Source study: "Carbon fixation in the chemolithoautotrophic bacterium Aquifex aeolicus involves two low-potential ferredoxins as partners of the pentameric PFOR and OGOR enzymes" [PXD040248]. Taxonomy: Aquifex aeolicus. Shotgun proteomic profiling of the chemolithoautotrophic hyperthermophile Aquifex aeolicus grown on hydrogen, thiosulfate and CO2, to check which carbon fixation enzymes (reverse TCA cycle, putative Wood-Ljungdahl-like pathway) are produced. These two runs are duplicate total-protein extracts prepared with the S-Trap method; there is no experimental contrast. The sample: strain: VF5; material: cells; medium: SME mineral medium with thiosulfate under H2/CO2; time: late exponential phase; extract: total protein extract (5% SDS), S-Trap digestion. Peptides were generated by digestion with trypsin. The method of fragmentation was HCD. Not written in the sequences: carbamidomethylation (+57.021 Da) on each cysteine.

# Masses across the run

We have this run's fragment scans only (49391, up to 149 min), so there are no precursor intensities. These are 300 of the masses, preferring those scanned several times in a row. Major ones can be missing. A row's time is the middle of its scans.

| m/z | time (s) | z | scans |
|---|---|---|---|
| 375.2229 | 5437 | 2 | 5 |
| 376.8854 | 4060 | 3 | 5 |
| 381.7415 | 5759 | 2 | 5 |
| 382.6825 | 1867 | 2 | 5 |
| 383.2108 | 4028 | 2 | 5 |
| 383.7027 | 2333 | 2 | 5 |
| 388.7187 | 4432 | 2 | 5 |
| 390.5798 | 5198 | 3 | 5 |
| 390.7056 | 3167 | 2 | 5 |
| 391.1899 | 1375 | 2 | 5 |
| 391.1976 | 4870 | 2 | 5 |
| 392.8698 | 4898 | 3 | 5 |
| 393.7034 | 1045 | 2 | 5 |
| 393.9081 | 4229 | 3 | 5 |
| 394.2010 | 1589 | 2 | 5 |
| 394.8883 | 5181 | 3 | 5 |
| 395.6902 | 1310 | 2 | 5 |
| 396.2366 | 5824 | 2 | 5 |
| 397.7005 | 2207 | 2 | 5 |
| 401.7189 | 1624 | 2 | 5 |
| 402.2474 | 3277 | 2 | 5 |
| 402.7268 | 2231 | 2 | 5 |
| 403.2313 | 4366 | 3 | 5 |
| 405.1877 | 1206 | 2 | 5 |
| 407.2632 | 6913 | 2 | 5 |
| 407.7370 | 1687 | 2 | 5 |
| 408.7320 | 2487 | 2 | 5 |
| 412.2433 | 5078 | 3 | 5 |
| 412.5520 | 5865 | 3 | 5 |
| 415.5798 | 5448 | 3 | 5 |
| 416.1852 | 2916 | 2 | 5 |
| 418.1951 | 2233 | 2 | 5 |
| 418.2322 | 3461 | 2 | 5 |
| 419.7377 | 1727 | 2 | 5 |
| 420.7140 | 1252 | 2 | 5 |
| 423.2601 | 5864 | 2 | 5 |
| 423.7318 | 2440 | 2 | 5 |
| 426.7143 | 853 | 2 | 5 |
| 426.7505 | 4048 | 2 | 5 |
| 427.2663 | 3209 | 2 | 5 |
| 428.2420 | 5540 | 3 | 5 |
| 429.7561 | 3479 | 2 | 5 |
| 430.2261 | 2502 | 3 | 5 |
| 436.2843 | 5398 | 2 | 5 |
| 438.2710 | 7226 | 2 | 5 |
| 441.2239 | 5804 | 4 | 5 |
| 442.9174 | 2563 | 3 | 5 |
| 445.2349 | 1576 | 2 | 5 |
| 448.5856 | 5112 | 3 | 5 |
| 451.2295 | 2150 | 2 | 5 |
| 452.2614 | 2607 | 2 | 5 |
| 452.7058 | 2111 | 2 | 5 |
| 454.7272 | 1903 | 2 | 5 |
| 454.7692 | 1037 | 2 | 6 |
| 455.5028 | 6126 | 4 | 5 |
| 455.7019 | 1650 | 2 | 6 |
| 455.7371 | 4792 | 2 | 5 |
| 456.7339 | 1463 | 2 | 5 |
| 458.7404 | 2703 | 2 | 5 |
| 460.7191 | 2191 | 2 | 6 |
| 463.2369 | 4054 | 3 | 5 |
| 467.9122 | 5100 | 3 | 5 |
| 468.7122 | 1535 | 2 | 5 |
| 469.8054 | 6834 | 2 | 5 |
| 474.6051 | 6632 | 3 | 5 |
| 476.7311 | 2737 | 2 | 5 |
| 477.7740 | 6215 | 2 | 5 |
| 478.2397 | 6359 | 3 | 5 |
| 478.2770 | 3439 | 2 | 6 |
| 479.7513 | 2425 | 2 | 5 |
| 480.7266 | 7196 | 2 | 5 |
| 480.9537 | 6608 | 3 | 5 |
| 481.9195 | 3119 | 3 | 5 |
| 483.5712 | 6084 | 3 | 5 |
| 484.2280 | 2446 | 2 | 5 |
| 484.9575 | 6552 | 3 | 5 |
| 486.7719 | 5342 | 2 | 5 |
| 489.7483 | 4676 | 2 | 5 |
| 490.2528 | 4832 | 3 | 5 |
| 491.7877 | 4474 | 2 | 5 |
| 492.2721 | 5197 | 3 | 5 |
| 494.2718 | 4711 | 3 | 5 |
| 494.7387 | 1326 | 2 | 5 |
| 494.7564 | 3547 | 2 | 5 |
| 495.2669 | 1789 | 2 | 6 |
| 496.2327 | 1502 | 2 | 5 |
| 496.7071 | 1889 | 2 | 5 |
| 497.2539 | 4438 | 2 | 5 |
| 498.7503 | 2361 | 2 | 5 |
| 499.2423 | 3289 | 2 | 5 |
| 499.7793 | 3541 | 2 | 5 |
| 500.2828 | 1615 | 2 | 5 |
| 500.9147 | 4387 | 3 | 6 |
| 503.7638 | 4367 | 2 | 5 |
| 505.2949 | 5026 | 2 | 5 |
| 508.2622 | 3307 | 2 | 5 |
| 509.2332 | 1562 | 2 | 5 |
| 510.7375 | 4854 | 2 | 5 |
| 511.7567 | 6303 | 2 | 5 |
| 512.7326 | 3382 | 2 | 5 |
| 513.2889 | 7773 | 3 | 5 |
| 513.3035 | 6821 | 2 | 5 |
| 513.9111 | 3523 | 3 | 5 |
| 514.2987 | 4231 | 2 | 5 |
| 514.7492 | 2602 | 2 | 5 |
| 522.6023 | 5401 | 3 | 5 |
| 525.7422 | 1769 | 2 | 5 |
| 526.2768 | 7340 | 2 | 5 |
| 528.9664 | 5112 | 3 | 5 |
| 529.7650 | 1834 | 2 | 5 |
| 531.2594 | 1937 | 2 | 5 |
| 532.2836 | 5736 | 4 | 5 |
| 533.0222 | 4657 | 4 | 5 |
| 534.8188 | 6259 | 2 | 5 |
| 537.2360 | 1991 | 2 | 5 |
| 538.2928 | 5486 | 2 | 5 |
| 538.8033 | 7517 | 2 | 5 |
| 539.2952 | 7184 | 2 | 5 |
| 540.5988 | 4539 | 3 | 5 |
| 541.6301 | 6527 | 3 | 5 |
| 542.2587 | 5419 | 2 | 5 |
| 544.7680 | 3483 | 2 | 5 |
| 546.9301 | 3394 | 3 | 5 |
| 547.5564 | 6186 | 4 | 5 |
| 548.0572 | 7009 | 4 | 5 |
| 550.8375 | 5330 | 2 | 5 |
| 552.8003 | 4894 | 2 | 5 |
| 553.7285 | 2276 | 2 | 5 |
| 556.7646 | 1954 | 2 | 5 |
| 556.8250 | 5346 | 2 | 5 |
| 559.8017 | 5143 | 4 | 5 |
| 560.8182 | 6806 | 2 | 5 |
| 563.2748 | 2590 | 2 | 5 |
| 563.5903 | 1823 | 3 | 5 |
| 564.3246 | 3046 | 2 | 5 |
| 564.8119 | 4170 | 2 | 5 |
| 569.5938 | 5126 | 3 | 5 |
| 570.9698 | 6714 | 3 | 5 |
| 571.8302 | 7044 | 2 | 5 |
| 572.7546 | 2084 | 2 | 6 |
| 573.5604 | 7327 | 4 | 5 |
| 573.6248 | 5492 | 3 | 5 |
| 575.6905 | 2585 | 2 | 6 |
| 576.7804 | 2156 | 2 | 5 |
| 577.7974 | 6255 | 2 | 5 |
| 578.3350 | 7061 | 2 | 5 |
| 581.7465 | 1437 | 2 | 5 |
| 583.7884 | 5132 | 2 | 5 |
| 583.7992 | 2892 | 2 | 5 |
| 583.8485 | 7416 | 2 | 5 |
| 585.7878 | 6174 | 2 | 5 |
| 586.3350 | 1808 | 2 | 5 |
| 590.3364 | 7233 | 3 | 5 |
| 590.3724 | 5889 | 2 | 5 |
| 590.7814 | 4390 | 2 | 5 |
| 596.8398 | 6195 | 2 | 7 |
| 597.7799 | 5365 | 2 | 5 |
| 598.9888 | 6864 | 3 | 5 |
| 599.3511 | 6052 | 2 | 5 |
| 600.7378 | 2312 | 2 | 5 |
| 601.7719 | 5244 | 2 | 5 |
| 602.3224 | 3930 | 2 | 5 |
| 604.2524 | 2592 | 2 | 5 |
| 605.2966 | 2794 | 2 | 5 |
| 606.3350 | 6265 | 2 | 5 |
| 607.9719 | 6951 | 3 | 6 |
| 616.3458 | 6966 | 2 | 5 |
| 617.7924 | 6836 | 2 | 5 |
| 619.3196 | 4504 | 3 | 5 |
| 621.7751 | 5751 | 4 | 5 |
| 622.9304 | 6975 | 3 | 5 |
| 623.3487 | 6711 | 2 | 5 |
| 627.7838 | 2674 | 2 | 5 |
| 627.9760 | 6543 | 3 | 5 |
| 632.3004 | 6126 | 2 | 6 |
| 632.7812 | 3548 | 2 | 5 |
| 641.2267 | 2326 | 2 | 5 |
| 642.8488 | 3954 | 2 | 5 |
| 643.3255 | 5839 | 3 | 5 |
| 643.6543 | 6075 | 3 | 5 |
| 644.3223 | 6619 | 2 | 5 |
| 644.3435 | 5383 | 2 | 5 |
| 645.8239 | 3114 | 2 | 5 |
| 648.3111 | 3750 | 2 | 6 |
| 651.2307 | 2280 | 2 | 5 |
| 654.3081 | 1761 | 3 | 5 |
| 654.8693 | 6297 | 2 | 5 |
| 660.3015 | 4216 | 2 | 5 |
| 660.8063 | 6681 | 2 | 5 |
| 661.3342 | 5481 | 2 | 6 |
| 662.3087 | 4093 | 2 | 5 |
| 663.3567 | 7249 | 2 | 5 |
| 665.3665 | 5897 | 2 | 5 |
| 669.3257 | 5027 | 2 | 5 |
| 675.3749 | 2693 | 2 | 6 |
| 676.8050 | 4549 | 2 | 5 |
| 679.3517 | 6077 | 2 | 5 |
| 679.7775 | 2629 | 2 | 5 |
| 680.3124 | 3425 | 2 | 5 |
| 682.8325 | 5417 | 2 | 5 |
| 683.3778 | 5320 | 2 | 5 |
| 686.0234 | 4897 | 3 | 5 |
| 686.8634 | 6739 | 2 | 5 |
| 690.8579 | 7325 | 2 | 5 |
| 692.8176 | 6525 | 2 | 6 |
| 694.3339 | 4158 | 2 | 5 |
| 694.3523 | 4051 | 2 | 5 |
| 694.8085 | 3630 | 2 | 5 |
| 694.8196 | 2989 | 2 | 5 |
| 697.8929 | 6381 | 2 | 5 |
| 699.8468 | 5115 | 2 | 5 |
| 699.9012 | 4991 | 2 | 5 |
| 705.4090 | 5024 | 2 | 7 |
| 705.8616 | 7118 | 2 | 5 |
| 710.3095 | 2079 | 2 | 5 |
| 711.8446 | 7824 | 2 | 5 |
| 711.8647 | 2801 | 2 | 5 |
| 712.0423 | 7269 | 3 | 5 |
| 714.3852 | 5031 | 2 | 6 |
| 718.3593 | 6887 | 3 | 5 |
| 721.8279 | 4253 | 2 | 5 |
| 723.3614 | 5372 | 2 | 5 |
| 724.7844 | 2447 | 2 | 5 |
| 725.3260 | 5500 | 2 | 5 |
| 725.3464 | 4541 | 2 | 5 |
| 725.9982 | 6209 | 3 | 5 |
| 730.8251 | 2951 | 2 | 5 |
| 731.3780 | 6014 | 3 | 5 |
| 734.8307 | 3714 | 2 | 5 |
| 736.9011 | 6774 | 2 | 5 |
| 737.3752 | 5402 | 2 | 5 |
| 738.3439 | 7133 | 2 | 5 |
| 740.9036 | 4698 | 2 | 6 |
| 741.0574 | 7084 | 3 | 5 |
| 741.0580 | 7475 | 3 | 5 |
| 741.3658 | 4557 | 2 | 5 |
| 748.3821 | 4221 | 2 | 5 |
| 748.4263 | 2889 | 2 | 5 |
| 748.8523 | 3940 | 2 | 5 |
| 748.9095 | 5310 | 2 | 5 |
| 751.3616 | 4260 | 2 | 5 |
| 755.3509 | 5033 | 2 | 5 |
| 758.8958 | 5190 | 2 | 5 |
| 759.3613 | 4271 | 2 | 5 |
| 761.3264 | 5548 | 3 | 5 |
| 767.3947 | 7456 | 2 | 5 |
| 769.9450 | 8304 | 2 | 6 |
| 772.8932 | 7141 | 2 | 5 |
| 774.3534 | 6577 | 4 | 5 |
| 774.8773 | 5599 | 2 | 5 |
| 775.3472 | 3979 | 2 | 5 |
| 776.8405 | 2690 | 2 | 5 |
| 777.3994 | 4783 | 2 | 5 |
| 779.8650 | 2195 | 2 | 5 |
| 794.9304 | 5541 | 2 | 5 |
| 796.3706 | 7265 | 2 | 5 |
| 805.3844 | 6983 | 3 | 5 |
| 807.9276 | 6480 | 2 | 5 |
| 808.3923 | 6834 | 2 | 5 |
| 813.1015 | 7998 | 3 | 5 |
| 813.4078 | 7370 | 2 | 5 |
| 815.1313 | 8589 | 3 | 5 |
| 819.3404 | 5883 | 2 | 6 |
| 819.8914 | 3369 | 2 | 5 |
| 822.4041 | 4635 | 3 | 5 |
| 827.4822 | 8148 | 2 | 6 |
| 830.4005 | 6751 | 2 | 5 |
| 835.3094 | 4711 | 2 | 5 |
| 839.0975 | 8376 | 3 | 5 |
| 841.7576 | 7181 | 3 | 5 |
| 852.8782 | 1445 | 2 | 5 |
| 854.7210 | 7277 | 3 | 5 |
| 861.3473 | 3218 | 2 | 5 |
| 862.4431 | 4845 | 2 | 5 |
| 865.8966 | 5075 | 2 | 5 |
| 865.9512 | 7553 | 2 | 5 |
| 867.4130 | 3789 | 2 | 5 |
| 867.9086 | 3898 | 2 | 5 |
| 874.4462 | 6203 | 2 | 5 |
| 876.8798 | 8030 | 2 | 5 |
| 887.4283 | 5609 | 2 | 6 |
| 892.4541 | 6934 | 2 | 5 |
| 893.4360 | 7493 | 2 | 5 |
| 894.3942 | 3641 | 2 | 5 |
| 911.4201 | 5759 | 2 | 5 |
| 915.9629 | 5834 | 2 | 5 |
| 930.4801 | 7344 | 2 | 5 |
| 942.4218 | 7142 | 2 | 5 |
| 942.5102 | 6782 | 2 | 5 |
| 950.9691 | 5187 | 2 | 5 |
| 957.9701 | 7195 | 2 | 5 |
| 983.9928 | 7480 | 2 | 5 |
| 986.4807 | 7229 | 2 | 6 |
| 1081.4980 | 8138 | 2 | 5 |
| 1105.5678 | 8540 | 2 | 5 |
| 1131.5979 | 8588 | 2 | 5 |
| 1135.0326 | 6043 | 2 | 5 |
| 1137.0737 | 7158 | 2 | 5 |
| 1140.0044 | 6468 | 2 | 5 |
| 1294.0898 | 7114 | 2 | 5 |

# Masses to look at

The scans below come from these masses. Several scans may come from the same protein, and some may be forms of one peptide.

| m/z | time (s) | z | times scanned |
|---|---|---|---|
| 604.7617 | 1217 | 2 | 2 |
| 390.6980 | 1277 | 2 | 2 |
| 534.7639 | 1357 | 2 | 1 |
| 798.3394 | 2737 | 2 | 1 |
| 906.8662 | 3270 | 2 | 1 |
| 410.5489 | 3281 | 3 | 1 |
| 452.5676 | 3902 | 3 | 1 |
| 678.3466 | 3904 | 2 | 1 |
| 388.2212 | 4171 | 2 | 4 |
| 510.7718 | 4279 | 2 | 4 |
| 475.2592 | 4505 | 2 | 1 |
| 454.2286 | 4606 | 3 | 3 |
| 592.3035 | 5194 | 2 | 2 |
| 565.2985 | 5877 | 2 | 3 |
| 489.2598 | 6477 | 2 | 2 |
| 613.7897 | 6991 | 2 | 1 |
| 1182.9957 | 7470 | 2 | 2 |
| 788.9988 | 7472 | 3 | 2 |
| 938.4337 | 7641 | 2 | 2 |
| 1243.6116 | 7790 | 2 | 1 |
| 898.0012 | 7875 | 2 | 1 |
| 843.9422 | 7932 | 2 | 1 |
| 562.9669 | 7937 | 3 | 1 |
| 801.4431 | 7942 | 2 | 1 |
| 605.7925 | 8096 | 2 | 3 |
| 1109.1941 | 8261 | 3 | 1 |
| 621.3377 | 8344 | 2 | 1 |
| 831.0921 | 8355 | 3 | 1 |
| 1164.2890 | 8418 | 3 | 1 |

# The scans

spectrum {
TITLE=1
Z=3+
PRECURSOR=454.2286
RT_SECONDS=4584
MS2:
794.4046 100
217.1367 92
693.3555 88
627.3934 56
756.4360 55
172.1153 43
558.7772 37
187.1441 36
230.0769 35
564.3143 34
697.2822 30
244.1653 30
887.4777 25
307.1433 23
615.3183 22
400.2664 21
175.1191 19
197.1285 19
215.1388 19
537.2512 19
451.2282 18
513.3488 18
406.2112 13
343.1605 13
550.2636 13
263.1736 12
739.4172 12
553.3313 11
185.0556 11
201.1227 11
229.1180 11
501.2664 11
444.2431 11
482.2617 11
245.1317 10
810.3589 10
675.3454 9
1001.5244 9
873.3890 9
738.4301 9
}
Fragment matches: 244.17 y2 | 400.27 y3 | 513.35 y4 | 627.39 y5 | 756.44 y6 | 887.48 y7 | 444.24 y7^2+ | 1001.52 y8 | 501.27 y8^2+ | 558.78 y9^2+ | 615.32 y10^2+ | 245.13 b2 | 738.43 y6-H2O | 217.14 a2 | 201.12 int LD-CO | 229.12 int LD | 230.08 int DN | 343.16 int LDN
Top hit: MLDNMENLRPK, probability 99%
Protein: 4Fe-4S ferredoxin-type domain-containing protein (aq_391, O66712)

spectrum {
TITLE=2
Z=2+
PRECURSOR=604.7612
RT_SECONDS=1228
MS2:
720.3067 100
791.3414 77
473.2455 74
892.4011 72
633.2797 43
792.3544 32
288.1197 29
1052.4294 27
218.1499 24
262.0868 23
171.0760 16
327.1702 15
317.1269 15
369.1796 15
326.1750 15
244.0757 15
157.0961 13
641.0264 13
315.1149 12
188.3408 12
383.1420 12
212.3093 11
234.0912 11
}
Fragment matches: 473.25 y4 | 633.28 y5 | 720.31 y6 | 791.34 y7 | 892.40 y8 | 1052.43 y9 | 157.10 b2 | 317.13 b3 | 234.09 int CT-CO | 244.08 int CT-H2O | 262.09 int CT
Top hit: GVCTASCPSNR, probability 99%
Protein: 4Fe-4S ferredoxin-type domain-containing protein (aq_391, O66712)

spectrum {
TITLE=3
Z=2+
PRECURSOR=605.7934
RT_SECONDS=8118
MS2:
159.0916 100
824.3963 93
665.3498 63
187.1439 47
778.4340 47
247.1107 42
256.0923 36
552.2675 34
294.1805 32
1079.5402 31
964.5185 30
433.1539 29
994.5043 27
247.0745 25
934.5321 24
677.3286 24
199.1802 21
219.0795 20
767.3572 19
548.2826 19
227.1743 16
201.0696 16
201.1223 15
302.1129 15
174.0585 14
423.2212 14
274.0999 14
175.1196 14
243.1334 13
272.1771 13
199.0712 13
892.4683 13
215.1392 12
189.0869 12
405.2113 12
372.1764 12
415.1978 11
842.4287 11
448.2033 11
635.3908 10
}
Fragment matches: 175.12 y1 | 548.28 y4 | 677.33 y5 | 824.40 y6 | 994.50 y8 | 274.10 b3 | 199.07 b2-H2O | 256.09 b3-H2O | 189.09 a2
Top hit: DTGIFEMLER, probability 99%
Protein: 4Fe-4S ferredoxin-type domain-containing protein (aq_391, O66712)

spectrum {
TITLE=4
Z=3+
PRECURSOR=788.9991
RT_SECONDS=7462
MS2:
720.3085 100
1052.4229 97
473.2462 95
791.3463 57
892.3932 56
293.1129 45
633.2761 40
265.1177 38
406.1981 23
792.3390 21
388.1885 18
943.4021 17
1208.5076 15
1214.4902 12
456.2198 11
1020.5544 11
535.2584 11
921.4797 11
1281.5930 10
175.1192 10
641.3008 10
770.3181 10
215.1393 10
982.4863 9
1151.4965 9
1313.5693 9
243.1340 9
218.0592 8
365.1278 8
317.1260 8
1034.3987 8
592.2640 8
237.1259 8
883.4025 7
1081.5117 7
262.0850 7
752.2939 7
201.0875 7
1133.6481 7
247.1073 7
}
Relative to scan 2, this peptide measures about 1156.47 Da heavier. The peaks in common include that scan's y4, y5, y6, y7, y8 and y9. Shifted by that mass: that scan's b2 to 1313.57 (b11 here).
Fragment matches: 175.12 y1 | 473.25 y4 | 237.13 y4^2+ | 633.28 y5 | 720.31 y6 | 791.35 y7 | 892.39 y8 | 1052.42 y9 | 1151.50 y10 | 1208.51 y11 | 293.11 b2 | 406.20 b3 | 770.32 b6 | 883.40 b7 | 1214.49 b10 | 1313.57 b11 | 456.22 y4-NH3 | 388.19 b3-H2O | 535.26 b4-H2O | 265.12 a2 | 218.06 int GC | 262.09 int CT | 317.13 int CGV | 365.13 int FGC
Top hit: EYLFGCLNCGVCTASCPSNR, probability 99%
Protein: 4Fe-4S ferredoxin-type domain-containing protein (aq_391, O66712)

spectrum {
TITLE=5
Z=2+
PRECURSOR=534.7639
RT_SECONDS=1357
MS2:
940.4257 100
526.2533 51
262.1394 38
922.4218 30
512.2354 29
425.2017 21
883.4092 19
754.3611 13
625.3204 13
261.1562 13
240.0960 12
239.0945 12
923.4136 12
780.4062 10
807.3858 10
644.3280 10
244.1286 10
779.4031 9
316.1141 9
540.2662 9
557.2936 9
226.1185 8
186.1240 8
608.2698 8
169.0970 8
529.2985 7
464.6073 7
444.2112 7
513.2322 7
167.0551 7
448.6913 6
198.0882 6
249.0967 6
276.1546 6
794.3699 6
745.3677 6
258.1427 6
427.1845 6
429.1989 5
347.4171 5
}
Fragment matches: 262.14 y2 | 425.20 y3 | 512.24 y4 | 625.32 y5 | 754.36 y6 | 883.41 y7 | 940.43 y8 | 186.12 b2 | 444.21 b4 | 557.29 b5 | 644.33 b6 | 807.39 b7 | 922.42 b8 | 244.13 y2-H2O | 923.41 y8-NH3 | 169.10 b2-NH3 | 427.18 b4-NH3 | 540.27 b5-NH3 | 529.30 a5 | 526.25 precursor-NH3^2+ | 316.11 int GEE | 429.20 int GEEI
Top hit: KGEEISYDK, probability 99%
Protein: NADH oxidase (nox, O67007)

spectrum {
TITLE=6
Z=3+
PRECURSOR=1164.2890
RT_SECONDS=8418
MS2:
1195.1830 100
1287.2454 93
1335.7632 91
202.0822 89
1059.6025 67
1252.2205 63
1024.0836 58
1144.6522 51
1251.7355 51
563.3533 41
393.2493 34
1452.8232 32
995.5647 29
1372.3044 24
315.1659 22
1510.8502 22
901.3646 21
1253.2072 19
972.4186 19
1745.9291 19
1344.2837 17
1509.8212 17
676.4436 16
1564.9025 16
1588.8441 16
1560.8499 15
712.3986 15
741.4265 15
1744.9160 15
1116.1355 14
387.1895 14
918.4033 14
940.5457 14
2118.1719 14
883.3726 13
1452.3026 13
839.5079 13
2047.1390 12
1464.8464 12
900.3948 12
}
Fragment matches: 393.25 y3 | 563.35 y5 | 676.44 y6 | 839.51 y7 | 940.55 y8 | 1335.76 y12 | 1564.90 y14 | 995.56 y19^2+ | 2047.14 y20 | 1024.08 y20^2+ | 2118.17 y21 | 1059.60 y21^2+ | 1116.14 y22^2+ | 1144.65 y23^2+ | 1195.18 y24^2+ | 1251.74 y25^2+ | 1287.25 y26^2+ | 1372.30 y28^2+ | 1452.30 y29^2+ | 1509.82 y30^2+ | 1588.84 y32^2+ | 202.08 b2 | 315.17 b3 | 918.40 b9 | 900.39 b9-H2O | 901.36 b9-NH3 | 972.42 b10-NH3 | 1745.93 precursor^2+ | 387.19 int LGTD
Top hit: SNLGTDCGIAITGIAGPGGTLTKPQGLTYIGIFVK, probability 99%
Protein: CinA C-terminal domain-containing protein (aq_1996, O67801)

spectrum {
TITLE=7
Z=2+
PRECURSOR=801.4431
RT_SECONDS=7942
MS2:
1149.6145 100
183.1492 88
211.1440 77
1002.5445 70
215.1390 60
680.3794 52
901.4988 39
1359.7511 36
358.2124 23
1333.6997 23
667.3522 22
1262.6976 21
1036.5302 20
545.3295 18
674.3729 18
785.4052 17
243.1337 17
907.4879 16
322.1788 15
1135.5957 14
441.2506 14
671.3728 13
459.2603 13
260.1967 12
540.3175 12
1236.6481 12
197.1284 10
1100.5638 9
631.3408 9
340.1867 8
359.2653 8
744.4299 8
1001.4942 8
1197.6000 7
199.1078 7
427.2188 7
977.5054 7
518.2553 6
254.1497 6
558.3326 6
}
Fragment matches: 260.20 y2 | 359.27 y3 | 545.33 y5 | 674.37 y6 | 901.50 y8 | 1002.54 y9 | 1149.61 y10 | 1262.70 y11 | 1359.75 y12 | 680.38 y12^2+ | 243.13 b2 | 340.19 b3 | 785.41 y7-NH3 | 671.37 y12-H2O^2+ | 322.18 b3-H2O | 215.14 a2 | 183.15 int IP-CO | 211.14 int IP | 358.21 int PLF | 459.26 int PLFT | 558.33 int PLFTV
Top hit: EIPLFTVQEGEVLK, probability 99%
Protein: NADH oxidase (nox, O67007)

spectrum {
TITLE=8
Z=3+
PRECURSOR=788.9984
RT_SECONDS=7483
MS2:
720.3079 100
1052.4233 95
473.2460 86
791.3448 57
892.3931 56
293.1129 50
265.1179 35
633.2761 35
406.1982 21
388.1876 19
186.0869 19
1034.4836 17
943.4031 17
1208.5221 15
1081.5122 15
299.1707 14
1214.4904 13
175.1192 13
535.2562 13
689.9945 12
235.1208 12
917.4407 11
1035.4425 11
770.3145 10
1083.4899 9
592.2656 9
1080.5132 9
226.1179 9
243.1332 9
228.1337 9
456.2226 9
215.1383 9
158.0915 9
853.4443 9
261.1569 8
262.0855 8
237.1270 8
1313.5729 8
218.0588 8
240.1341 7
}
Same precursor as scan 4 and at about the same time. Recurring here: that scan's y4, y4^2+, y5, y6, y7, y8, y9 and y11.
Fragment matches: 175.12 y1 | 473.25 y4 | 237.13 y4^2+ | 633.28 y5 | 720.31 y6 | 791.34 y7 | 892.39 y8 | 1052.42 y9 | 1208.52 y11 | 293.11 b2 | 406.20 b3 | 770.31 b6 | 1214.49 b10 | 1313.57 b11 | 158.09 y1-NH3 | 456.22 y4-NH3 | 388.19 b3-H2O | 535.26 b4-H2O | 265.12 a2 | 218.06 int GC | 228.13 int LN | 261.16 int LF | 262.09 int CT
Top hit: EYLFGCLNCGVCTASCPSNR, probability 99%
Protein: 4Fe-4S ferredoxin-type domain-containing protein (aq_391, O66712)

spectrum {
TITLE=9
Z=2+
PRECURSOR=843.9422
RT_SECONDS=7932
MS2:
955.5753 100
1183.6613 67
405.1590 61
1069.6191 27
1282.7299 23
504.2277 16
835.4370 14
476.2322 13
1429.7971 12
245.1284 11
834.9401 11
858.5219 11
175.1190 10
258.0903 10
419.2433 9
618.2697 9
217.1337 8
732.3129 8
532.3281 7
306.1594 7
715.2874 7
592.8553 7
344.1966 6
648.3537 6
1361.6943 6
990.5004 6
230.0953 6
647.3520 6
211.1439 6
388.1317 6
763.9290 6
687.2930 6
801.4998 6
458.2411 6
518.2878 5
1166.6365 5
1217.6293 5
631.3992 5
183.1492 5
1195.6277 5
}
Fragment matches: 175.12 y1 | 306.16 y2 | 419.24 y3 | 532.33 y4 | 631.40 y5 | 801.50 y7 | 858.52 y8 | 955.58 y9 | 1069.62 y10 | 1183.66 y11 | 1282.73 y12 | 1429.80 y13 | 763.93 y14^2+ | 258.09 b2 | 405.16 b3 | 504.23 b4 | 618.27 b5 | 732.31 b6 | 1166.64 y11-NH3 | 715.29 b6-NH3 | 230.10 a2 | 476.23 a4 | 834.94 precursor-H2O^2+ | 835.44 precursor-NH3^2+ | 217.13 int PF-CO | 245.13 int PF | 344.20 int PFV | 458.24 int PFVN
Top hit: CPFVNNPGGLVIIMR, probability 99%
Protein: 4Fe-4S ferredoxin-type domain-containing protein (aq_391, O66712)

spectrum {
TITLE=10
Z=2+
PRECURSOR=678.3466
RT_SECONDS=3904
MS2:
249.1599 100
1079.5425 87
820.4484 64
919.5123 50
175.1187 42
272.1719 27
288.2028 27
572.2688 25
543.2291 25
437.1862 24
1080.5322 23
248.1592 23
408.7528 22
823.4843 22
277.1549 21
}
Fragment matches: 820.45 y7 | 919.51 y8 | 1079.54 y9 | 277.15 b2 | 437.19 b3 | 249.16 a2
Top hit: YLCVSEDTLKK, probability 90%
Protein: CinA C-terminal domain-containing protein (aq_1996, O67801)

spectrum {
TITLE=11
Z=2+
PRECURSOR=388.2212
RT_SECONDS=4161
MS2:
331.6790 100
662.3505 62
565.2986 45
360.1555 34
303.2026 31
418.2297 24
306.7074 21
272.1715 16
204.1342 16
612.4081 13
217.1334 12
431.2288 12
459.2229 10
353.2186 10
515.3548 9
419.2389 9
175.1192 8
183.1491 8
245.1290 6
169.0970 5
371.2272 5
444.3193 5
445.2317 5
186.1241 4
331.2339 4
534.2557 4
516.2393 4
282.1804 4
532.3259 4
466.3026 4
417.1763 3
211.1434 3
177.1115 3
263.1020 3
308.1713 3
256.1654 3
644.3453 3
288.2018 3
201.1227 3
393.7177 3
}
Fragment matches: 204.13 y2 | 303.20 y3 | 418.23 y4 | 565.30 y5 | 662.35 y6 | 331.68 y6^2+ | 211.14 b2 | 186.12 y2-H2O | 644.35 y6-H2O | 183.15 a2 | 217.13 int PF-CO | 245.13 int PF | 263.10 int FD | 360.16 int PFD | 459.22 int PFDV
Top hit: IPFDVGK, probability 99%
Protein: 4Fe-4S ferredoxin-type domain-containing protein (aq_391, O66712)

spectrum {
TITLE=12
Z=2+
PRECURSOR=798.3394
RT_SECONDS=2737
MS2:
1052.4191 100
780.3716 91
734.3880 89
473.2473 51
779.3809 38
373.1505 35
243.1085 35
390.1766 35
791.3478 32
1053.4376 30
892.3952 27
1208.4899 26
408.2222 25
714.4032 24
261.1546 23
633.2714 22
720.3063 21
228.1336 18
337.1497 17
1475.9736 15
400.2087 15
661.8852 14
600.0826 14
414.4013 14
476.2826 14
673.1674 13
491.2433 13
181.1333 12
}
Compared with scan 2, the neutral mass is about 387.16 Da heavier. Recurring here: that scan's y4, y5, y6, y7, y8 and y9.
Fragment matches: 473.25 y4 | 633.27 y5 | 720.31 y6 | 791.35 y7 | 892.40 y8 | 1052.42 y9 | 228.13 b2
Top hit: LNCGVCTASCPSNR, probability 99%
Protein: 4Fe-4S ferredoxin-type domain-containing protein (aq_391, O66712)

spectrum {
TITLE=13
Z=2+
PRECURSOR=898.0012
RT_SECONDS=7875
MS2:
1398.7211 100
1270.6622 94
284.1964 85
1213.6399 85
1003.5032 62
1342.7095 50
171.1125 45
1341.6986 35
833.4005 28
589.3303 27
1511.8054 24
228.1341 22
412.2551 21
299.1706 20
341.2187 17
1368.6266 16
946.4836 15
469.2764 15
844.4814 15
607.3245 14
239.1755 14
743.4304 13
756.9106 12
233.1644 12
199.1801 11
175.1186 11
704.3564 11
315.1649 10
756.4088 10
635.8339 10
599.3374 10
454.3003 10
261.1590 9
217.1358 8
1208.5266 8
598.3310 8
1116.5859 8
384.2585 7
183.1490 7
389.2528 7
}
Fragment matches: 175.12 y1 | 389.25 y3 | 589.33 y5 | 704.36 y6 | 833.40 y7 | 946.48 y8 | 1003.50 y9 | 1116.59 y10 | 1213.64 y11 | 607.32 y11^2+ | 1270.66 y12 | 635.83 y12^2+ | 1341.70 y13 | 1398.72 y14 | 1511.81 y15 | 756.41 y15^2+ | 171.11 b2 | 284.20 b3 | 454.30 b5 | 299.17 int IGAG | 756.91 y15^2+ isotope | 1342.71 y13 isotope
Top hit: AVIIGAGPIGIEDAETLR, probability 99%
Protein: NADH oxidase (nox, O67007)

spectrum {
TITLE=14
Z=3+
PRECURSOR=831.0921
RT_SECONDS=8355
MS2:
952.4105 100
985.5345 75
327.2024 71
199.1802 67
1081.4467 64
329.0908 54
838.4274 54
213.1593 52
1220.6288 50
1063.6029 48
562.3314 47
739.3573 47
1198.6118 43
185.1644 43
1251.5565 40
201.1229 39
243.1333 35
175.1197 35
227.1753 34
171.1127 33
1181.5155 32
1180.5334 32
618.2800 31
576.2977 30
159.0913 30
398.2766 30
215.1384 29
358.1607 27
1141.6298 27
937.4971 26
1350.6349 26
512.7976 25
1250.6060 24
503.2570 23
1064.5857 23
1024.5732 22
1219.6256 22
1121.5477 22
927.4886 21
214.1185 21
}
Fragment matches: 576.30 y5 | 739.36 y6 | 838.43 y7 | 937.50 y8 | 1198.61 y11 | 213.16 b2 | 327.20 b3 | 562.33 b6-H2O | 185.16 a2 | 214.12 int VGG
Top hit: IVNVPGSSEYFVGGFVVYSNDLK picked at isotope +1, probability 90%
Protein: CinA C-terminal domain-containing protein (aq_1996, O67801)
Further peaks fit a co-eluting peptide: IIGSLVFNPTVVAVEGNYDDVNR/3 at m/z 831.10, with 175.12 y1 | 227.18 b2 | 503.26 y4 | 618.28 y5 | 952.41 y8 | 1081.45 y9 | 1251.56 y11 | 1350.63 y12

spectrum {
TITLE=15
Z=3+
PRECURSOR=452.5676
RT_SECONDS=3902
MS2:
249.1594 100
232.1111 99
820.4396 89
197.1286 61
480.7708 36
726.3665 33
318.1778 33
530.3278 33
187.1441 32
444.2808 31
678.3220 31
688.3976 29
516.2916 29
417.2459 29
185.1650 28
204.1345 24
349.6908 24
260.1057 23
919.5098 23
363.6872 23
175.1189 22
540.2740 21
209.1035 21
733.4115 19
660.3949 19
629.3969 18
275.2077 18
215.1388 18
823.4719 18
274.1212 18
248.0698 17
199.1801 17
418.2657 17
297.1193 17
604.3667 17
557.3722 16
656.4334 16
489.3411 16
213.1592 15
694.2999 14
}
Fragment matches: 275.21 y2 | 489.34 y4 | 604.37 y5 | 733.41 y6 | 820.44 y7 | 919.51 y8 | 540.27 y9^2+ | 249.16 a2
Top hit: YLCVSEDTLKK, probability 99%
Protein: CinA C-terminal domain-containing protein (aq_1996, O67801)

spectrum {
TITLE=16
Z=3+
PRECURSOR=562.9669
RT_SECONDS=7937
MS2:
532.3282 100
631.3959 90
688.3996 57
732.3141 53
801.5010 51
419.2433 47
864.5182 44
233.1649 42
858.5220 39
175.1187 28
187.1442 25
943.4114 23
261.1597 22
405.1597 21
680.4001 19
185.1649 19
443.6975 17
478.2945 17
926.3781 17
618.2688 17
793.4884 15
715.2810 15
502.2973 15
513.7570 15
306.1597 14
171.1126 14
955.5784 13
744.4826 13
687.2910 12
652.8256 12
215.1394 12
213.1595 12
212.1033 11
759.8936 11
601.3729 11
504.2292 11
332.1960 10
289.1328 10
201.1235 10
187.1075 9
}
The same neutral mass as scan 9, in a different charge state and at about the same time. The peaks in common include scan 9's y1, y2, y3, y4, y5, y7, y8 and y9.
Fragment matches: 175.12 y1 | 306.16 y2 | 419.24 y3 | 532.33 y4 | 631.40 y5 | 744.48 y6 | 801.50 y7 | 858.52 y8 | 955.58 y9 | 478.29 y9^2+ | 405.16 b3 | 504.23 b4 | 618.27 b5 | 732.31 b6 | 943.41 b9 | 289.13 y2-NH3 | 715.28 b6-NH3 | 926.38 b9-NH3 | 171.11 int GL | 185.16 int LV-CO | 212.10 int NP | 213.16 int LV
Top hit: CPFVNNPGGLVIIMR, probability 99%
Protein: 4Fe-4S ferredoxin-type domain-containing protein (aq_391, O66712)

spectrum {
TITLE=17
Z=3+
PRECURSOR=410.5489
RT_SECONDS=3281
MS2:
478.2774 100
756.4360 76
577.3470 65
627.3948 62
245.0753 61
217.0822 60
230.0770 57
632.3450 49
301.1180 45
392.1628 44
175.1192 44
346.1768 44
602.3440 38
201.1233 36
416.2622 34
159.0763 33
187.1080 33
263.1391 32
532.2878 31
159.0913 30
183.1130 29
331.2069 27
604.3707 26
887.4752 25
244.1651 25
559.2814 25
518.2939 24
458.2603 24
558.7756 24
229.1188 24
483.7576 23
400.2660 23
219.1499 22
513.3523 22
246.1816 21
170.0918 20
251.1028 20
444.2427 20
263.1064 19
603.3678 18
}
Compared with scan 1, the neutral mass is about 131.04 Da lighter. Shared peaks include that scan's y2, y3, y4, y5, y6, y7, y7^2+ and y9^2+.
Fragment matches: 244.17 y2 | 400.27 y3 | 513.35 y4 | 627.39 y5 | 756.44 y6 | 887.48 y7 | 444.24 y7^2+ | 558.78 y9^2+ | 229.12 b2 | 201.12 a2 | 559.28 y9^2+ isotope
Top hit: LDNMENLRPK, probability 99%
Protein: 4Fe-4S ferredoxin-type domain-containing protein (aq_391, O66712)

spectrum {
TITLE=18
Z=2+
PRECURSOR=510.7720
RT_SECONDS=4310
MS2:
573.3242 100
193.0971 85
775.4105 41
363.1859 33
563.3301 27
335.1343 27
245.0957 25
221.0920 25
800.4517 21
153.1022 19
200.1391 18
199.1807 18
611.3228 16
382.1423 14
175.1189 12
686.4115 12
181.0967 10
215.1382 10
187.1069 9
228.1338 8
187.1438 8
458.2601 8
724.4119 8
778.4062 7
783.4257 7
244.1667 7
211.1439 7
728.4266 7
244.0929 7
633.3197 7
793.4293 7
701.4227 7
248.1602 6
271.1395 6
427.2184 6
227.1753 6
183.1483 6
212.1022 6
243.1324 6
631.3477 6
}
Fragment matches: 363.19 y3 | 573.32 y5 | 686.41 y6 | 800.45 y7 | 221.09 b2 | 335.13 b3 | 458.26 y4-H2O | 783.43 y7-NH3 | 193.10 a2 | 183.15 int IP-CO | 200.14 int NI-CO | 211.14 int IP | 228.13 int NI | 427.22 int PISE
Top hit: GYNIPISEK, probability 98%
Protein: 4Fe-4S ferredoxin-type domain-containing protein (aq_391, O66712)

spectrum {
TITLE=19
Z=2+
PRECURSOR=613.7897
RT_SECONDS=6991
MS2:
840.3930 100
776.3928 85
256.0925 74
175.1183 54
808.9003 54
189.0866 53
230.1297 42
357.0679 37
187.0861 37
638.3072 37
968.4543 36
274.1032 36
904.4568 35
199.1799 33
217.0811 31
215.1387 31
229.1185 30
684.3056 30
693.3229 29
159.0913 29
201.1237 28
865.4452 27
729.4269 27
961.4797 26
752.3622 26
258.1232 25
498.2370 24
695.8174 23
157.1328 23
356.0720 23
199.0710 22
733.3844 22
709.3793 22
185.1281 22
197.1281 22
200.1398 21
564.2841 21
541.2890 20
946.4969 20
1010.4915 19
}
Compared with scan 3, the neutral mass is about 15.99 Da heavier. The peaks in common include that scan's b3 and y1. Moved by the same mass: that scan's y4 to 564.28, y5 to 693.32, y6 to 840.39, y8 to 1010.49.
Fragment matches: 175.12 y1 | 564.28 y4 | 693.32 y5 | 840.39 y6 | 1010.49 y8 | 217.08 b2 | 274.10 b3 | 776.39 y6-CH4SO | 946.50 y8-CH4SO | 199.07 b2-H2O | 256.09 b3-H2O | 189.09 a2
Top hit: DTGIFEM(+15.99)LER, probability 99%
Protein: 4Fe-4S ferredoxin-type domain-containing protein (aq_391, O66712)

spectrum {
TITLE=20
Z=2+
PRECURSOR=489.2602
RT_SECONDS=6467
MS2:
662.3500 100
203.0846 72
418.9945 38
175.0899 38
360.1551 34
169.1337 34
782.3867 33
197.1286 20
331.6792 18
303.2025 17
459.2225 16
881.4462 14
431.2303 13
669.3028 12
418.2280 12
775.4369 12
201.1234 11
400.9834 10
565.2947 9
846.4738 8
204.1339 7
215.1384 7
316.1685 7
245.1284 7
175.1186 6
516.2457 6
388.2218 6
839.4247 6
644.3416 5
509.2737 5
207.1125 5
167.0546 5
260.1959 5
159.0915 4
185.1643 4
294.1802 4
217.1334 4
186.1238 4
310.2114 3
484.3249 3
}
Compared with scan 11, the neutral mass is about 202.08 Da heavier. Shared peaks include that scan's y2, y3, y4, y5, y6 and y6^2+.
Fragment matches: 204.13 y2 | 303.20 y3 | 418.23 y4 | 565.29 y5 | 662.35 y6 | 331.68 y6^2+ | 775.44 y7 | 388.22 y7^2+ | 846.47 y8 | 203.08 b2 | 316.17 b3 | 186.12 y2-H2O | 644.34 y6-H2O | 175.09 a2 | 217.13 int PF-CO | 245.13 int PF | 360.16 int PFD | 459.22 int PFDV | 516.25 int PFDVG
Top hit: MAIPFDVGK, probability 99%
Protein: 4Fe-4S ferredoxin-type domain-containing protein (aq_391, O66712)

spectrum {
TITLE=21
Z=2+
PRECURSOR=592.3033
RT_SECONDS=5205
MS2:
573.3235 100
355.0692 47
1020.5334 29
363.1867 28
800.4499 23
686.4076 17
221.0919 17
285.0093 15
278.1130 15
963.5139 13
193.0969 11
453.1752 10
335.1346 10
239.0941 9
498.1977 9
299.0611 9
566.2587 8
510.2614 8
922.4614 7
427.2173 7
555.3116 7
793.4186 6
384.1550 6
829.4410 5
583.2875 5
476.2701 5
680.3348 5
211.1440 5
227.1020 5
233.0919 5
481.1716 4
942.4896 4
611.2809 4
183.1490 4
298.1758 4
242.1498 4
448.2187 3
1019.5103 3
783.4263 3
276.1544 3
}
Against scan 18, this peptide measures about 163.06 Da heavier. Shared peaks include scan 18's y3, y5, y6 and y7. Shifted by that mass: that scan's b2 to 384.16 (b3 here), b3 to 498.20 (b4 here).
Fragment matches: 276.15 y2 | 363.19 y3 | 476.27 y4 | 573.32 y5 | 686.41 y6 | 800.45 y7 | 963.51 y8 | 1020.53 y9 | 221.09 b2 | 384.16 b3 | 498.20 b4 | 611.28 b5 | 555.31 y5-H2O | 783.43 y7-NH3 | 481.17 b4-NH3 | 193.10 a2 | 583.29 a5 | 183.15 int IP-CO | 211.14 int IP | 278.11 int YN | 298.18 int PIS | 335.13 int GYN | 427.22 int PISE | 448.22 int GYNI
Top hit: YGYNIPISEK, probability 99%
Protein: 4Fe-4S ferredoxin-type domain-containing protein (aq_391, O66712)

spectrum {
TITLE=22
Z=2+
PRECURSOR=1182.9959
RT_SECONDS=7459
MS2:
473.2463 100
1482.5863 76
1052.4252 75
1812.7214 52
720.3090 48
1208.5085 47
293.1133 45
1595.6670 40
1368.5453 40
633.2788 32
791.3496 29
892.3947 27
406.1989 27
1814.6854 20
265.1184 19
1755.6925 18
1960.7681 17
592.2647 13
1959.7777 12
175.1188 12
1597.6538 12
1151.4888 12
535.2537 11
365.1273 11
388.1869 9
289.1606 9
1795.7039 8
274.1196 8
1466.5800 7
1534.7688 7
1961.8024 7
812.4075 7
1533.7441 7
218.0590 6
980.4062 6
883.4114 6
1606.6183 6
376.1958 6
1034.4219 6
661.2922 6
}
Same neutral mass as scan 4, at another charge and at about the same time. Shared peaks include that scan's y4, y5, y6, y7, y8, y9, y10 and y11.
Fragment matches: 175.12 y1 | 289.16 y2 | 376.20 y3 | 473.25 y4 | 633.28 y5 | 720.31 y6 | 791.35 y7 | 892.39 y8 | 1052.43 y9 | 1151.49 y10 | 1208.51 y11 | 1368.55 y12 | 1482.59 y13 | 1595.67 y14 | 1755.69 y15 | 1812.72 y16 | 1959.78 y17 | 980.41 y17^2+ | 293.11 b2 | 406.20 b3 | 883.41 b7 | 1034.42 y9-H2O | 1795.70 y16-NH3 | 388.19 b3-H2O | 535.25 b4-H2O | 265.12 a2 | 218.06 int GC | 274.12 int CL | 365.13 int FGC | 1960.77 y17 isotope
Top hit: EYLFGCLNCGVCTASCPSNR, probability 99%
Protein: 4Fe-4S ferredoxin-type domain-containing protein (aq_391, O66712)

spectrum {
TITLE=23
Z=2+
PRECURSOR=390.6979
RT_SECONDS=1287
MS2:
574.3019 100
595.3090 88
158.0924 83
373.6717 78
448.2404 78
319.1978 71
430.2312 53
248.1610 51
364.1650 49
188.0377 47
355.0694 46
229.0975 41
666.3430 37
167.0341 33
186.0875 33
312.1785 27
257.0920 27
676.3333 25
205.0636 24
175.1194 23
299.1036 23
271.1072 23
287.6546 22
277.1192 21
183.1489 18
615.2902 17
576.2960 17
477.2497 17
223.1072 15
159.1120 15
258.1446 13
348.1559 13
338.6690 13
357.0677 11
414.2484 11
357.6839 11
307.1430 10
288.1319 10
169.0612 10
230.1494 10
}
Fragment matches: 248.16 y2 | 319.20 y3 | 448.24 y4 | 595.31 y5 | 666.34 y6 | 186.09 b2 | 230.15 y2-H2O | 430.23 y4-H2O | 169.06 b2-NH3 | 158.09 a2 | 348.16 int AFE
Top hit: NAFEATK, probability 99%
Protein: 4Fe-4S ferredoxin-type domain-containing protein (aq_391, O66712)

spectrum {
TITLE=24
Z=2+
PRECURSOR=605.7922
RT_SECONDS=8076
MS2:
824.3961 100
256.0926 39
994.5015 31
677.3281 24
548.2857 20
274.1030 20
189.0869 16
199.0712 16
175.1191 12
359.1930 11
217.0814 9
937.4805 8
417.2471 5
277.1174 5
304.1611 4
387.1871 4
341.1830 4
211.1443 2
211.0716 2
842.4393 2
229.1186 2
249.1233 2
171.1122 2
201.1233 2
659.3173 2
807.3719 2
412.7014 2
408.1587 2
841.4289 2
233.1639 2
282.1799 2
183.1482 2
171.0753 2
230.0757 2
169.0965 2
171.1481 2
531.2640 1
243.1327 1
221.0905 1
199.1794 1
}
The same precursor as scan 3. Shared peaks include that scan's b3, y1, y4, y5, y6 and y8.
Fragment matches: 175.12 y1 | 304.16 y2 | 417.25 y3 | 548.29 y4 | 677.33 y5 | 824.40 y6 | 412.70 y6^2+ | 937.48 y7 | 994.50 y8 | 217.08 b2 | 274.10 b3 | 387.19 b4 | 531.26 y4-NH3 | 659.32 y5-H2O | 807.37 y6-NH3 | 199.07 b2-H2O | 256.09 b3-H2O | 189.09 a2 | 359.19 a4 | 171.11 int GI | 243.13 int LE | 249.12 int FE-CO | 277.12 int FE | 408.16 int FEM
Top hit: DTGIFEMLER, probability 99%
Protein: 4Fe-4S ferredoxin-type domain-containing protein (aq_391, O66712)

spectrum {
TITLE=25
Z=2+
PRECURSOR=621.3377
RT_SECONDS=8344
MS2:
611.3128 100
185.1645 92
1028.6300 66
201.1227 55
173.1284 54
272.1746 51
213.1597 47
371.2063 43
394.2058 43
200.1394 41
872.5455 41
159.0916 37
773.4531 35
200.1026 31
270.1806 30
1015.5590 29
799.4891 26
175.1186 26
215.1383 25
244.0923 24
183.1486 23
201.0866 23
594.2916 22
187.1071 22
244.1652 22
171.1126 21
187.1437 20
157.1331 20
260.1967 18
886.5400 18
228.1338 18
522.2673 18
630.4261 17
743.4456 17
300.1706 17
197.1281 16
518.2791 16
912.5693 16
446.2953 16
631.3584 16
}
Fragment matches: 611.31 y6 | 300.17 b2 | 371.21 b3 | 631.36 b5 | 200.10 y2-H2O | 201.09 y2-NH3 | 594.29 y6-NH3 | 272.17 a2 | 394.21 int PPAQ | 522.27 int PPAQQ | 159.09 imm W
Top hit: WIALFPPAQQA, probability 65%
Protein: NADH oxidase (nox, O67007), if the peptide is right

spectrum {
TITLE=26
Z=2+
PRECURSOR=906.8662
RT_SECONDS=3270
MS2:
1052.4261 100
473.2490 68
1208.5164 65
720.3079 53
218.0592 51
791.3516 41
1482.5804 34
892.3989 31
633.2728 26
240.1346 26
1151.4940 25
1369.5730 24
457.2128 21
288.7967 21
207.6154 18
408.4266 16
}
Against scan 12, the neutral mass is about 217.05 Da heavier. Recurring here: that scan's y4, y5, y6, y7, y8 and y9.
Fragment matches: 473.25 y4 | 633.27 y5 | 720.31 y6 | 791.35 y7 | 892.40 y8 | 1052.43 y9 | 1151.49 y10 | 1208.52 y11 | 1482.58 y13 | 218.06 b2
Top hit: GCLNCGVCTASCPSNR, probability 99%
Protein: 4Fe-4S ferredoxin-type domain-containing protein (aq_391, O66712)

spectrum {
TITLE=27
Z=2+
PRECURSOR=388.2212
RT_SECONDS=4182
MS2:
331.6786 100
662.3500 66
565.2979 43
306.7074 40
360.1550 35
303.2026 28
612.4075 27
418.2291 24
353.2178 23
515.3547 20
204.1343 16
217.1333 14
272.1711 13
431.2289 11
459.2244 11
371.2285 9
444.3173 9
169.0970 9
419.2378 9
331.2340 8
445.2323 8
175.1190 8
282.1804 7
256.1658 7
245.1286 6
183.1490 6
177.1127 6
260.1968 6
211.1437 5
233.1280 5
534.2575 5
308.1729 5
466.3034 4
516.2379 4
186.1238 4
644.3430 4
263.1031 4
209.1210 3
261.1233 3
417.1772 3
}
The same precursor as scan 11 and at about the same time. Recurring here: that scan's b2, y2, y3, y4, y5, y6 and y6^2+.
Fragment matches: 204.13 y2 | 303.20 y3 | 418.23 y4 | 565.30 y5 | 662.35 y6 | 331.68 y6^2+ | 211.14 b2 | 186.12 y2-H2O | 644.34 y6-H2O | 183.15 a2 | 217.13 int PF-CO | 245.13 int PF | 263.10 int FD | 360.16 int PFD | 459.22 int PFDV
Top hit: IPFDVGK, probability 99%
Protein: 4Fe-4S ferredoxin-type domain-containing protein (aq_391, O66712)

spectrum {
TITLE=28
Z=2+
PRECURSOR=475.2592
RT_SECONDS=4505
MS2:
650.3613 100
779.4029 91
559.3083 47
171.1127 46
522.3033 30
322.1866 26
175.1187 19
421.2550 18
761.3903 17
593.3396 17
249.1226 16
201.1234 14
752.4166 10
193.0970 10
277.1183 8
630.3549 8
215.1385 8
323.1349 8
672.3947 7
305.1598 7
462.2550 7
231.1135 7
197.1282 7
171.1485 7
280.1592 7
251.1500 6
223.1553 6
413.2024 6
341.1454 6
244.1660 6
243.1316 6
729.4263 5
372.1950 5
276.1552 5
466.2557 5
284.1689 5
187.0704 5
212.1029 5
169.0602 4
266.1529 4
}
Fragment matches: 175.12 y1 | 322.19 y2 | 421.26 y3 | 522.30 y4 | 593.34 y5 | 650.36 y6 | 779.40 y7 | 171.11 b2 | 305.16 y2-NH3 | 761.39 y7-H2O | 466.26 precursor-H2O^2+ | 169.06 int EG-H2O | 187.07 int EG | 201.12 int TV | 215.14 int LE-CO | 243.13 int LE
Top hit: GLEGATVFR, probability 99%
Protein: UPF0166 protein aq_450 (aq_450, O66758)

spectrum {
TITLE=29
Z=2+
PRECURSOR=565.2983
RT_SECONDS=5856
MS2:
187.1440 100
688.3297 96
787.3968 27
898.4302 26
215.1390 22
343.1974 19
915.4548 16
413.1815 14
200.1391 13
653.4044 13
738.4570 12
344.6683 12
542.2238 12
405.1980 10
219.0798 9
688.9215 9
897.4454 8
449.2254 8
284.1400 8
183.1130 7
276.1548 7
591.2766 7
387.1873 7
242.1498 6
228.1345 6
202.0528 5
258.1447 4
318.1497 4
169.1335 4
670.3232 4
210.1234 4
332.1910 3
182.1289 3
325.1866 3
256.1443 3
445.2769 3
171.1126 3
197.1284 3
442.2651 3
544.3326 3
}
Fragment matches: 276.15 y2 | 405.20 y3 | 591.28 y4 | 688.33 y5 | 344.67 y5^2+ | 787.40 y6 | 915.45 y7 | 215.14 b2 | 343.20 b3 | 442.27 b4 | 258.14 y2-H2O | 387.19 y3-H2O | 670.32 y5-H2O | 897.45 y7-H2O | 898.43 y7-NH3 | 449.23 y7-H2O^2+ | 197.13 b2-H2O | 325.19 b3-H2O | 187.14 a2 | 200.14 int QV-CO | 228.13 int QV | 242.15 int LQ | 256.14 int PW-CO | 284.14 int PW | 413.18 int PWE | 542.22 int PWEE
Top hit: TLQVPWEEK, probability 99%
Protein: 4Fe-4S ferredoxin-type domain-containing protein (aq_391, O66712)

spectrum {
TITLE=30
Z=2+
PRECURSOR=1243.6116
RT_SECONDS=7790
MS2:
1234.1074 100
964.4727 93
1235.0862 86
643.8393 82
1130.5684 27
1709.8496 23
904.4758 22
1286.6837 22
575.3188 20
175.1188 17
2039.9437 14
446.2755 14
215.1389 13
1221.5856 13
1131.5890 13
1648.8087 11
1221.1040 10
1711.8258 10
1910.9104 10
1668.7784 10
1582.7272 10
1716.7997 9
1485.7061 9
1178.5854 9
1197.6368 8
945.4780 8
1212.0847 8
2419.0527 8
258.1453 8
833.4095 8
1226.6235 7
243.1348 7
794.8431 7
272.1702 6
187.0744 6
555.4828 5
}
Fragment matches: 175.12 y1 | 446.28 y4 | 575.32 y5 | 904.48 y8 | 1130.57 y10 | 1286.68 y11 | 643.84 y11^2+ | 833.41 y14^2+ | 964.47 y16^2+ | 1178.59 y20^2+ | 243.13 b2 | 1668.78 b14 | 1910.91 b16 | 2039.94 b17 | 1485.71 y13-NH3 | 1648.81 y14-NH3 | 215.14 a2 | 1234.11 precursor-H2O^2+
Top hit: EILSDYVYTDRPESLEETLGR picked at isotope +1, probability 99%
Protein: CinA C-terminal domain-containing protein (aq_1996, O67801)

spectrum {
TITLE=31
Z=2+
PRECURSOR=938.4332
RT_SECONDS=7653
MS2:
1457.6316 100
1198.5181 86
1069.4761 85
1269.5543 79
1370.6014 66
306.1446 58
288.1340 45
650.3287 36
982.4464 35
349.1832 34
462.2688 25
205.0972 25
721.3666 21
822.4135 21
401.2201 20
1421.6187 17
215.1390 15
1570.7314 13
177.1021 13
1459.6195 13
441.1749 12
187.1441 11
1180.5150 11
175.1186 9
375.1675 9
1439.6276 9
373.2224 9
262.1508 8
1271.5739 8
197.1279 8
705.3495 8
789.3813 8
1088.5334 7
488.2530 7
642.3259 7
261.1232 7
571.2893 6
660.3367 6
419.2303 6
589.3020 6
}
Fragment matches: 175.12 y1 | 262.15 y2 | 349.18 y3 | 462.27 y4 | 650.33 y6 | 721.37 y7 | 822.41 y8 | 982.45 y9 | 1069.48 y10 | 1198.52 y11 | 1269.55 y12 | 1370.60 y13 | 1457.63 y14 | 1570.73 y15 | 205.10 b2 | 306.14 b3 | 419.23 b4 | 1180.52 y11-H2O | 1439.63 y14-H2O | 288.13 b3-H2O | 401.22 b4-H2O | 488.25 b5-H2O | 589.30 b6-H2O | 660.34 b7-H2O | 789.38 b8-H2O | 177.10 a2 | 187.14 int TL-CO | 197.13 int TL-H2O | 215.14 int TL
Top hit: GFTLSTAESCTAGMLSSR, probability 99%
Protein: CinA C-terminal domain-containing protein (aq_1996, O67801)

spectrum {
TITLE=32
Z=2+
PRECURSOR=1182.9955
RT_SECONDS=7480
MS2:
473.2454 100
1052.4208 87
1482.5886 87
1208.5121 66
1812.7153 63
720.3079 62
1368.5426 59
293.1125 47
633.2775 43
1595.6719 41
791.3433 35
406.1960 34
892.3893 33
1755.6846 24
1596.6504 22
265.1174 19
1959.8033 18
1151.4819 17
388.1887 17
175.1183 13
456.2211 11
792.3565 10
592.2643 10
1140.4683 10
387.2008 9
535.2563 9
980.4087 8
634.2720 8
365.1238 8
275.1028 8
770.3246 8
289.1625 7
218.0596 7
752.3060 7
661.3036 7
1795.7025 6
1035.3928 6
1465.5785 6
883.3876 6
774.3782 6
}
The same precursor as scan 22 and at about the same time. Shared peaks include scan 22's y11, y12, y13, y14, y15, y16, y17 and y17^2+.
Fragment matches: 175.12 y1 | 289.16 y2 | 473.25 y4 | 633.28 y5 | 720.31 y6 | 791.34 y7 | 892.39 y8 | 1052.42 y9 | 1151.48 y10 | 1208.51 y11 | 1368.54 y12 | 1482.59 y13 | 1595.67 y14 | 1755.68 y15 | 1812.72 y16 | 1959.80 y17 | 980.41 y17^2+ | 293.11 b2 | 406.20 b3 | 770.32 b6 | 883.39 b7 | 456.22 y4-NH3 | 1035.39 y9-NH3 | 1465.58 y13-NH3 | 1795.70 y16-NH3 | 275.10 b2-H2O | 388.19 b3-H2O | 535.26 b4-H2O | 752.31 b6-H2O | 265.12 a2 | 218.06 int GC | 365.12 int FGC
Top hit: EYLFGCLNCGVCTASCPSNR, probability 99%
Protein: 4Fe-4S ferredoxin-type domain-containing protein (aq_391, O66712)

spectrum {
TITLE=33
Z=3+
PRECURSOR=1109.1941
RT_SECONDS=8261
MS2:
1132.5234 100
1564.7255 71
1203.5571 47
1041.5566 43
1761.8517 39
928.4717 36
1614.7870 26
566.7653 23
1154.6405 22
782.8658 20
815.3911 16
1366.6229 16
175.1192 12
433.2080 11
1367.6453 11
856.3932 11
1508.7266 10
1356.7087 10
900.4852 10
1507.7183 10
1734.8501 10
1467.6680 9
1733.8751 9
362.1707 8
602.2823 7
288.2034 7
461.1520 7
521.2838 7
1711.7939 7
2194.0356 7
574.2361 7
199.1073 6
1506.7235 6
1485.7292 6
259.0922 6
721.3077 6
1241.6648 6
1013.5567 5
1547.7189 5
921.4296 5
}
Fragment matches: 175.12 y1 | 288.20 y2 | 921.43 y7 | 1132.52 y9 | 566.77 y9^2+ | 1203.56 y10 | 602.28 y10^2+ | 1366.62 y11 | 1467.67 y12 | 1564.73 y13 | 782.87 y13^2+ | 1711.79 y14 | 856.39 y14^2+ | 815.39 b7 | 928.47 b8 | 1041.56 b9 | 521.28 b9^2+ | 1154.64 b10 | 1241.66 b11 | 1356.71 b12 | 1485.73 b13 | 1614.79 b14 | 1761.85 b15 | 2194.04 b19 | 1013.56 a9 | 199.11 int PT | 259.09 int EE | 362.17 int PTY | 433.21 int PTYA | 461.15 int SDEE
Top hit: VDRDSEIIILSDEEFPTYAPNCMENVIR, probability 99%
Protein: NADH oxidase (nox, O67007)

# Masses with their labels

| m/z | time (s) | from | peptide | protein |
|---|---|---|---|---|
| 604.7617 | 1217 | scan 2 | GVCTASCPSNR | 4Fe-4S ferredoxin-type domain-containing protein (O66712) |
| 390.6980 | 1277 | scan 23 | NAFEATK | 4Fe-4S ferredoxin-type domain-containing protein (O66712) |
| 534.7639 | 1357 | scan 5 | KGEEISYDK | nox |
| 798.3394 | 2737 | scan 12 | LNCGVCTASCPSNR | 4Fe-4S ferredoxin-type domain-containing protein (O66712) |
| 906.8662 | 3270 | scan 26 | GCLNCGVCTASCPSNR | 4Fe-4S ferredoxin-type domain-containing protein (O66712) |
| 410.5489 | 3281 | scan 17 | LDNMENLRPK | 4Fe-4S ferredoxin-type domain-containing protein (O66712) |
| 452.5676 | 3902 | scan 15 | YLCVSEDTLKK | CinA C-terminal domain-containing protein (O67801) |
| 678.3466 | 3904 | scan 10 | YLCVSEDTLKK | CinA C-terminal domain-containing protein (O67801) |
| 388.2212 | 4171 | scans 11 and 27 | IPFDVGK | 4Fe-4S ferredoxin-type domain-containing protein (O66712) |
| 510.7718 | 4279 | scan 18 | GYNIPISEK | 4Fe-4S ferredoxin-type domain-containing protein (O66712) |
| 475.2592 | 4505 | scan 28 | GLEGATVFR | aq_450 |
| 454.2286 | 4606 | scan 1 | MLDNMENLRPK | 4Fe-4S ferredoxin-type domain-containing protein (O66712) |
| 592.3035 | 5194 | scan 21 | YGYNIPISEK | 4Fe-4S ferredoxin-type domain-containing protein (O66712) |
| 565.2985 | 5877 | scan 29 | TLQVPWEEK | 4Fe-4S ferredoxin-type domain-containing protein (O66712) |
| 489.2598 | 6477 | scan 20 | MAIPFDVGK | 4Fe-4S ferredoxin-type domain-containing protein (O66712) |
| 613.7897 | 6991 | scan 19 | DTGIFEM(+15.99)LER | 4Fe-4S ferredoxin-type domain-containing protein (O66712) |
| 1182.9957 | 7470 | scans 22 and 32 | EYLFGCLNCGVCTASCPSNR | 4Fe-4S ferredoxin-type domain-containing protein (O66712) |
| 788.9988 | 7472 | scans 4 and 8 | EYLFGCLNCGVCTASCPSNR | 4Fe-4S ferredoxin-type domain-containing protein (O66712) |
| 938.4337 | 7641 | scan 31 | GFTLSTAESCTAGMLSSR | CinA C-terminal domain-containing protein (O67801) |
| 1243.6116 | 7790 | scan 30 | EILSDYVYTDRPESLEETLGR picked at isotope +1 | CinA C-terminal domain-containing protein (O67801) |
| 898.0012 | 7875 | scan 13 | AVIIGAGPIGIEDAETLR | nox |
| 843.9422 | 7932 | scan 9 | CPFVNNPGGLVIIMR | 4Fe-4S ferredoxin-type domain-containing protein (O66712) |
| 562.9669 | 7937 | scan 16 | CPFVNNPGGLVIIMR | 4Fe-4S ferredoxin-type domain-containing protein (O66712) |
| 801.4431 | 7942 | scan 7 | EIPLFTVQEGEVLK | nox |
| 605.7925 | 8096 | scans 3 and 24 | DTGIFEMLER | 4Fe-4S ferredoxin-type domain-containing protein (O66712) |
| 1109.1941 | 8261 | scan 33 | VDRDSEIIILSDEEFPTYAPNCMENVIR | nox |
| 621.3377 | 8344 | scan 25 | WIALFPPAQQA (uncertain) | nox, if the peptide is right |
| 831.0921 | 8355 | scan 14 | IVNVPGSSEYFVGGFVVYSNDLK picked at isotope +1 | CinA C-terminal domain-containing protein (O67801) |
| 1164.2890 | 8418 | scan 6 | SNLGTDCGIAITGIAGPGGTLTKPQGLTYIGIFVK | CinA C-terminal domain-containing protein (O67801) |

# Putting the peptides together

- Scans 1, 2, 3, 4, 8, 9, 11, 12, 16, 17, 18, 19, 20, 21, 22, 23, 24, 26, 27, 29 and 32: 14 peptides of 4Fe-4S ferredoxin-type domain-containing protein (aq_391, O66712). These scans cover residues 10-28, 43-62, 104-118, 124-130, 167-177, 179-187 and 209-218 of its 250 residues.
- Scans 5, 7, 13 and 33: 4 peptides of NADH oxidase (nox, O67007). These scans cover residues 22-49, 93-101, 147-164 and 457-470 of its 474 residues. Scan 25 may belong here too.
- Scans 6, 10, 14, 15, 30 and 31: 5 peptides of CinA C-terminal domain-containing protein (aq_1996, O67801). These scans cover residues 63-83, 89-129, 132-142 and 160-194 of its 229 residues.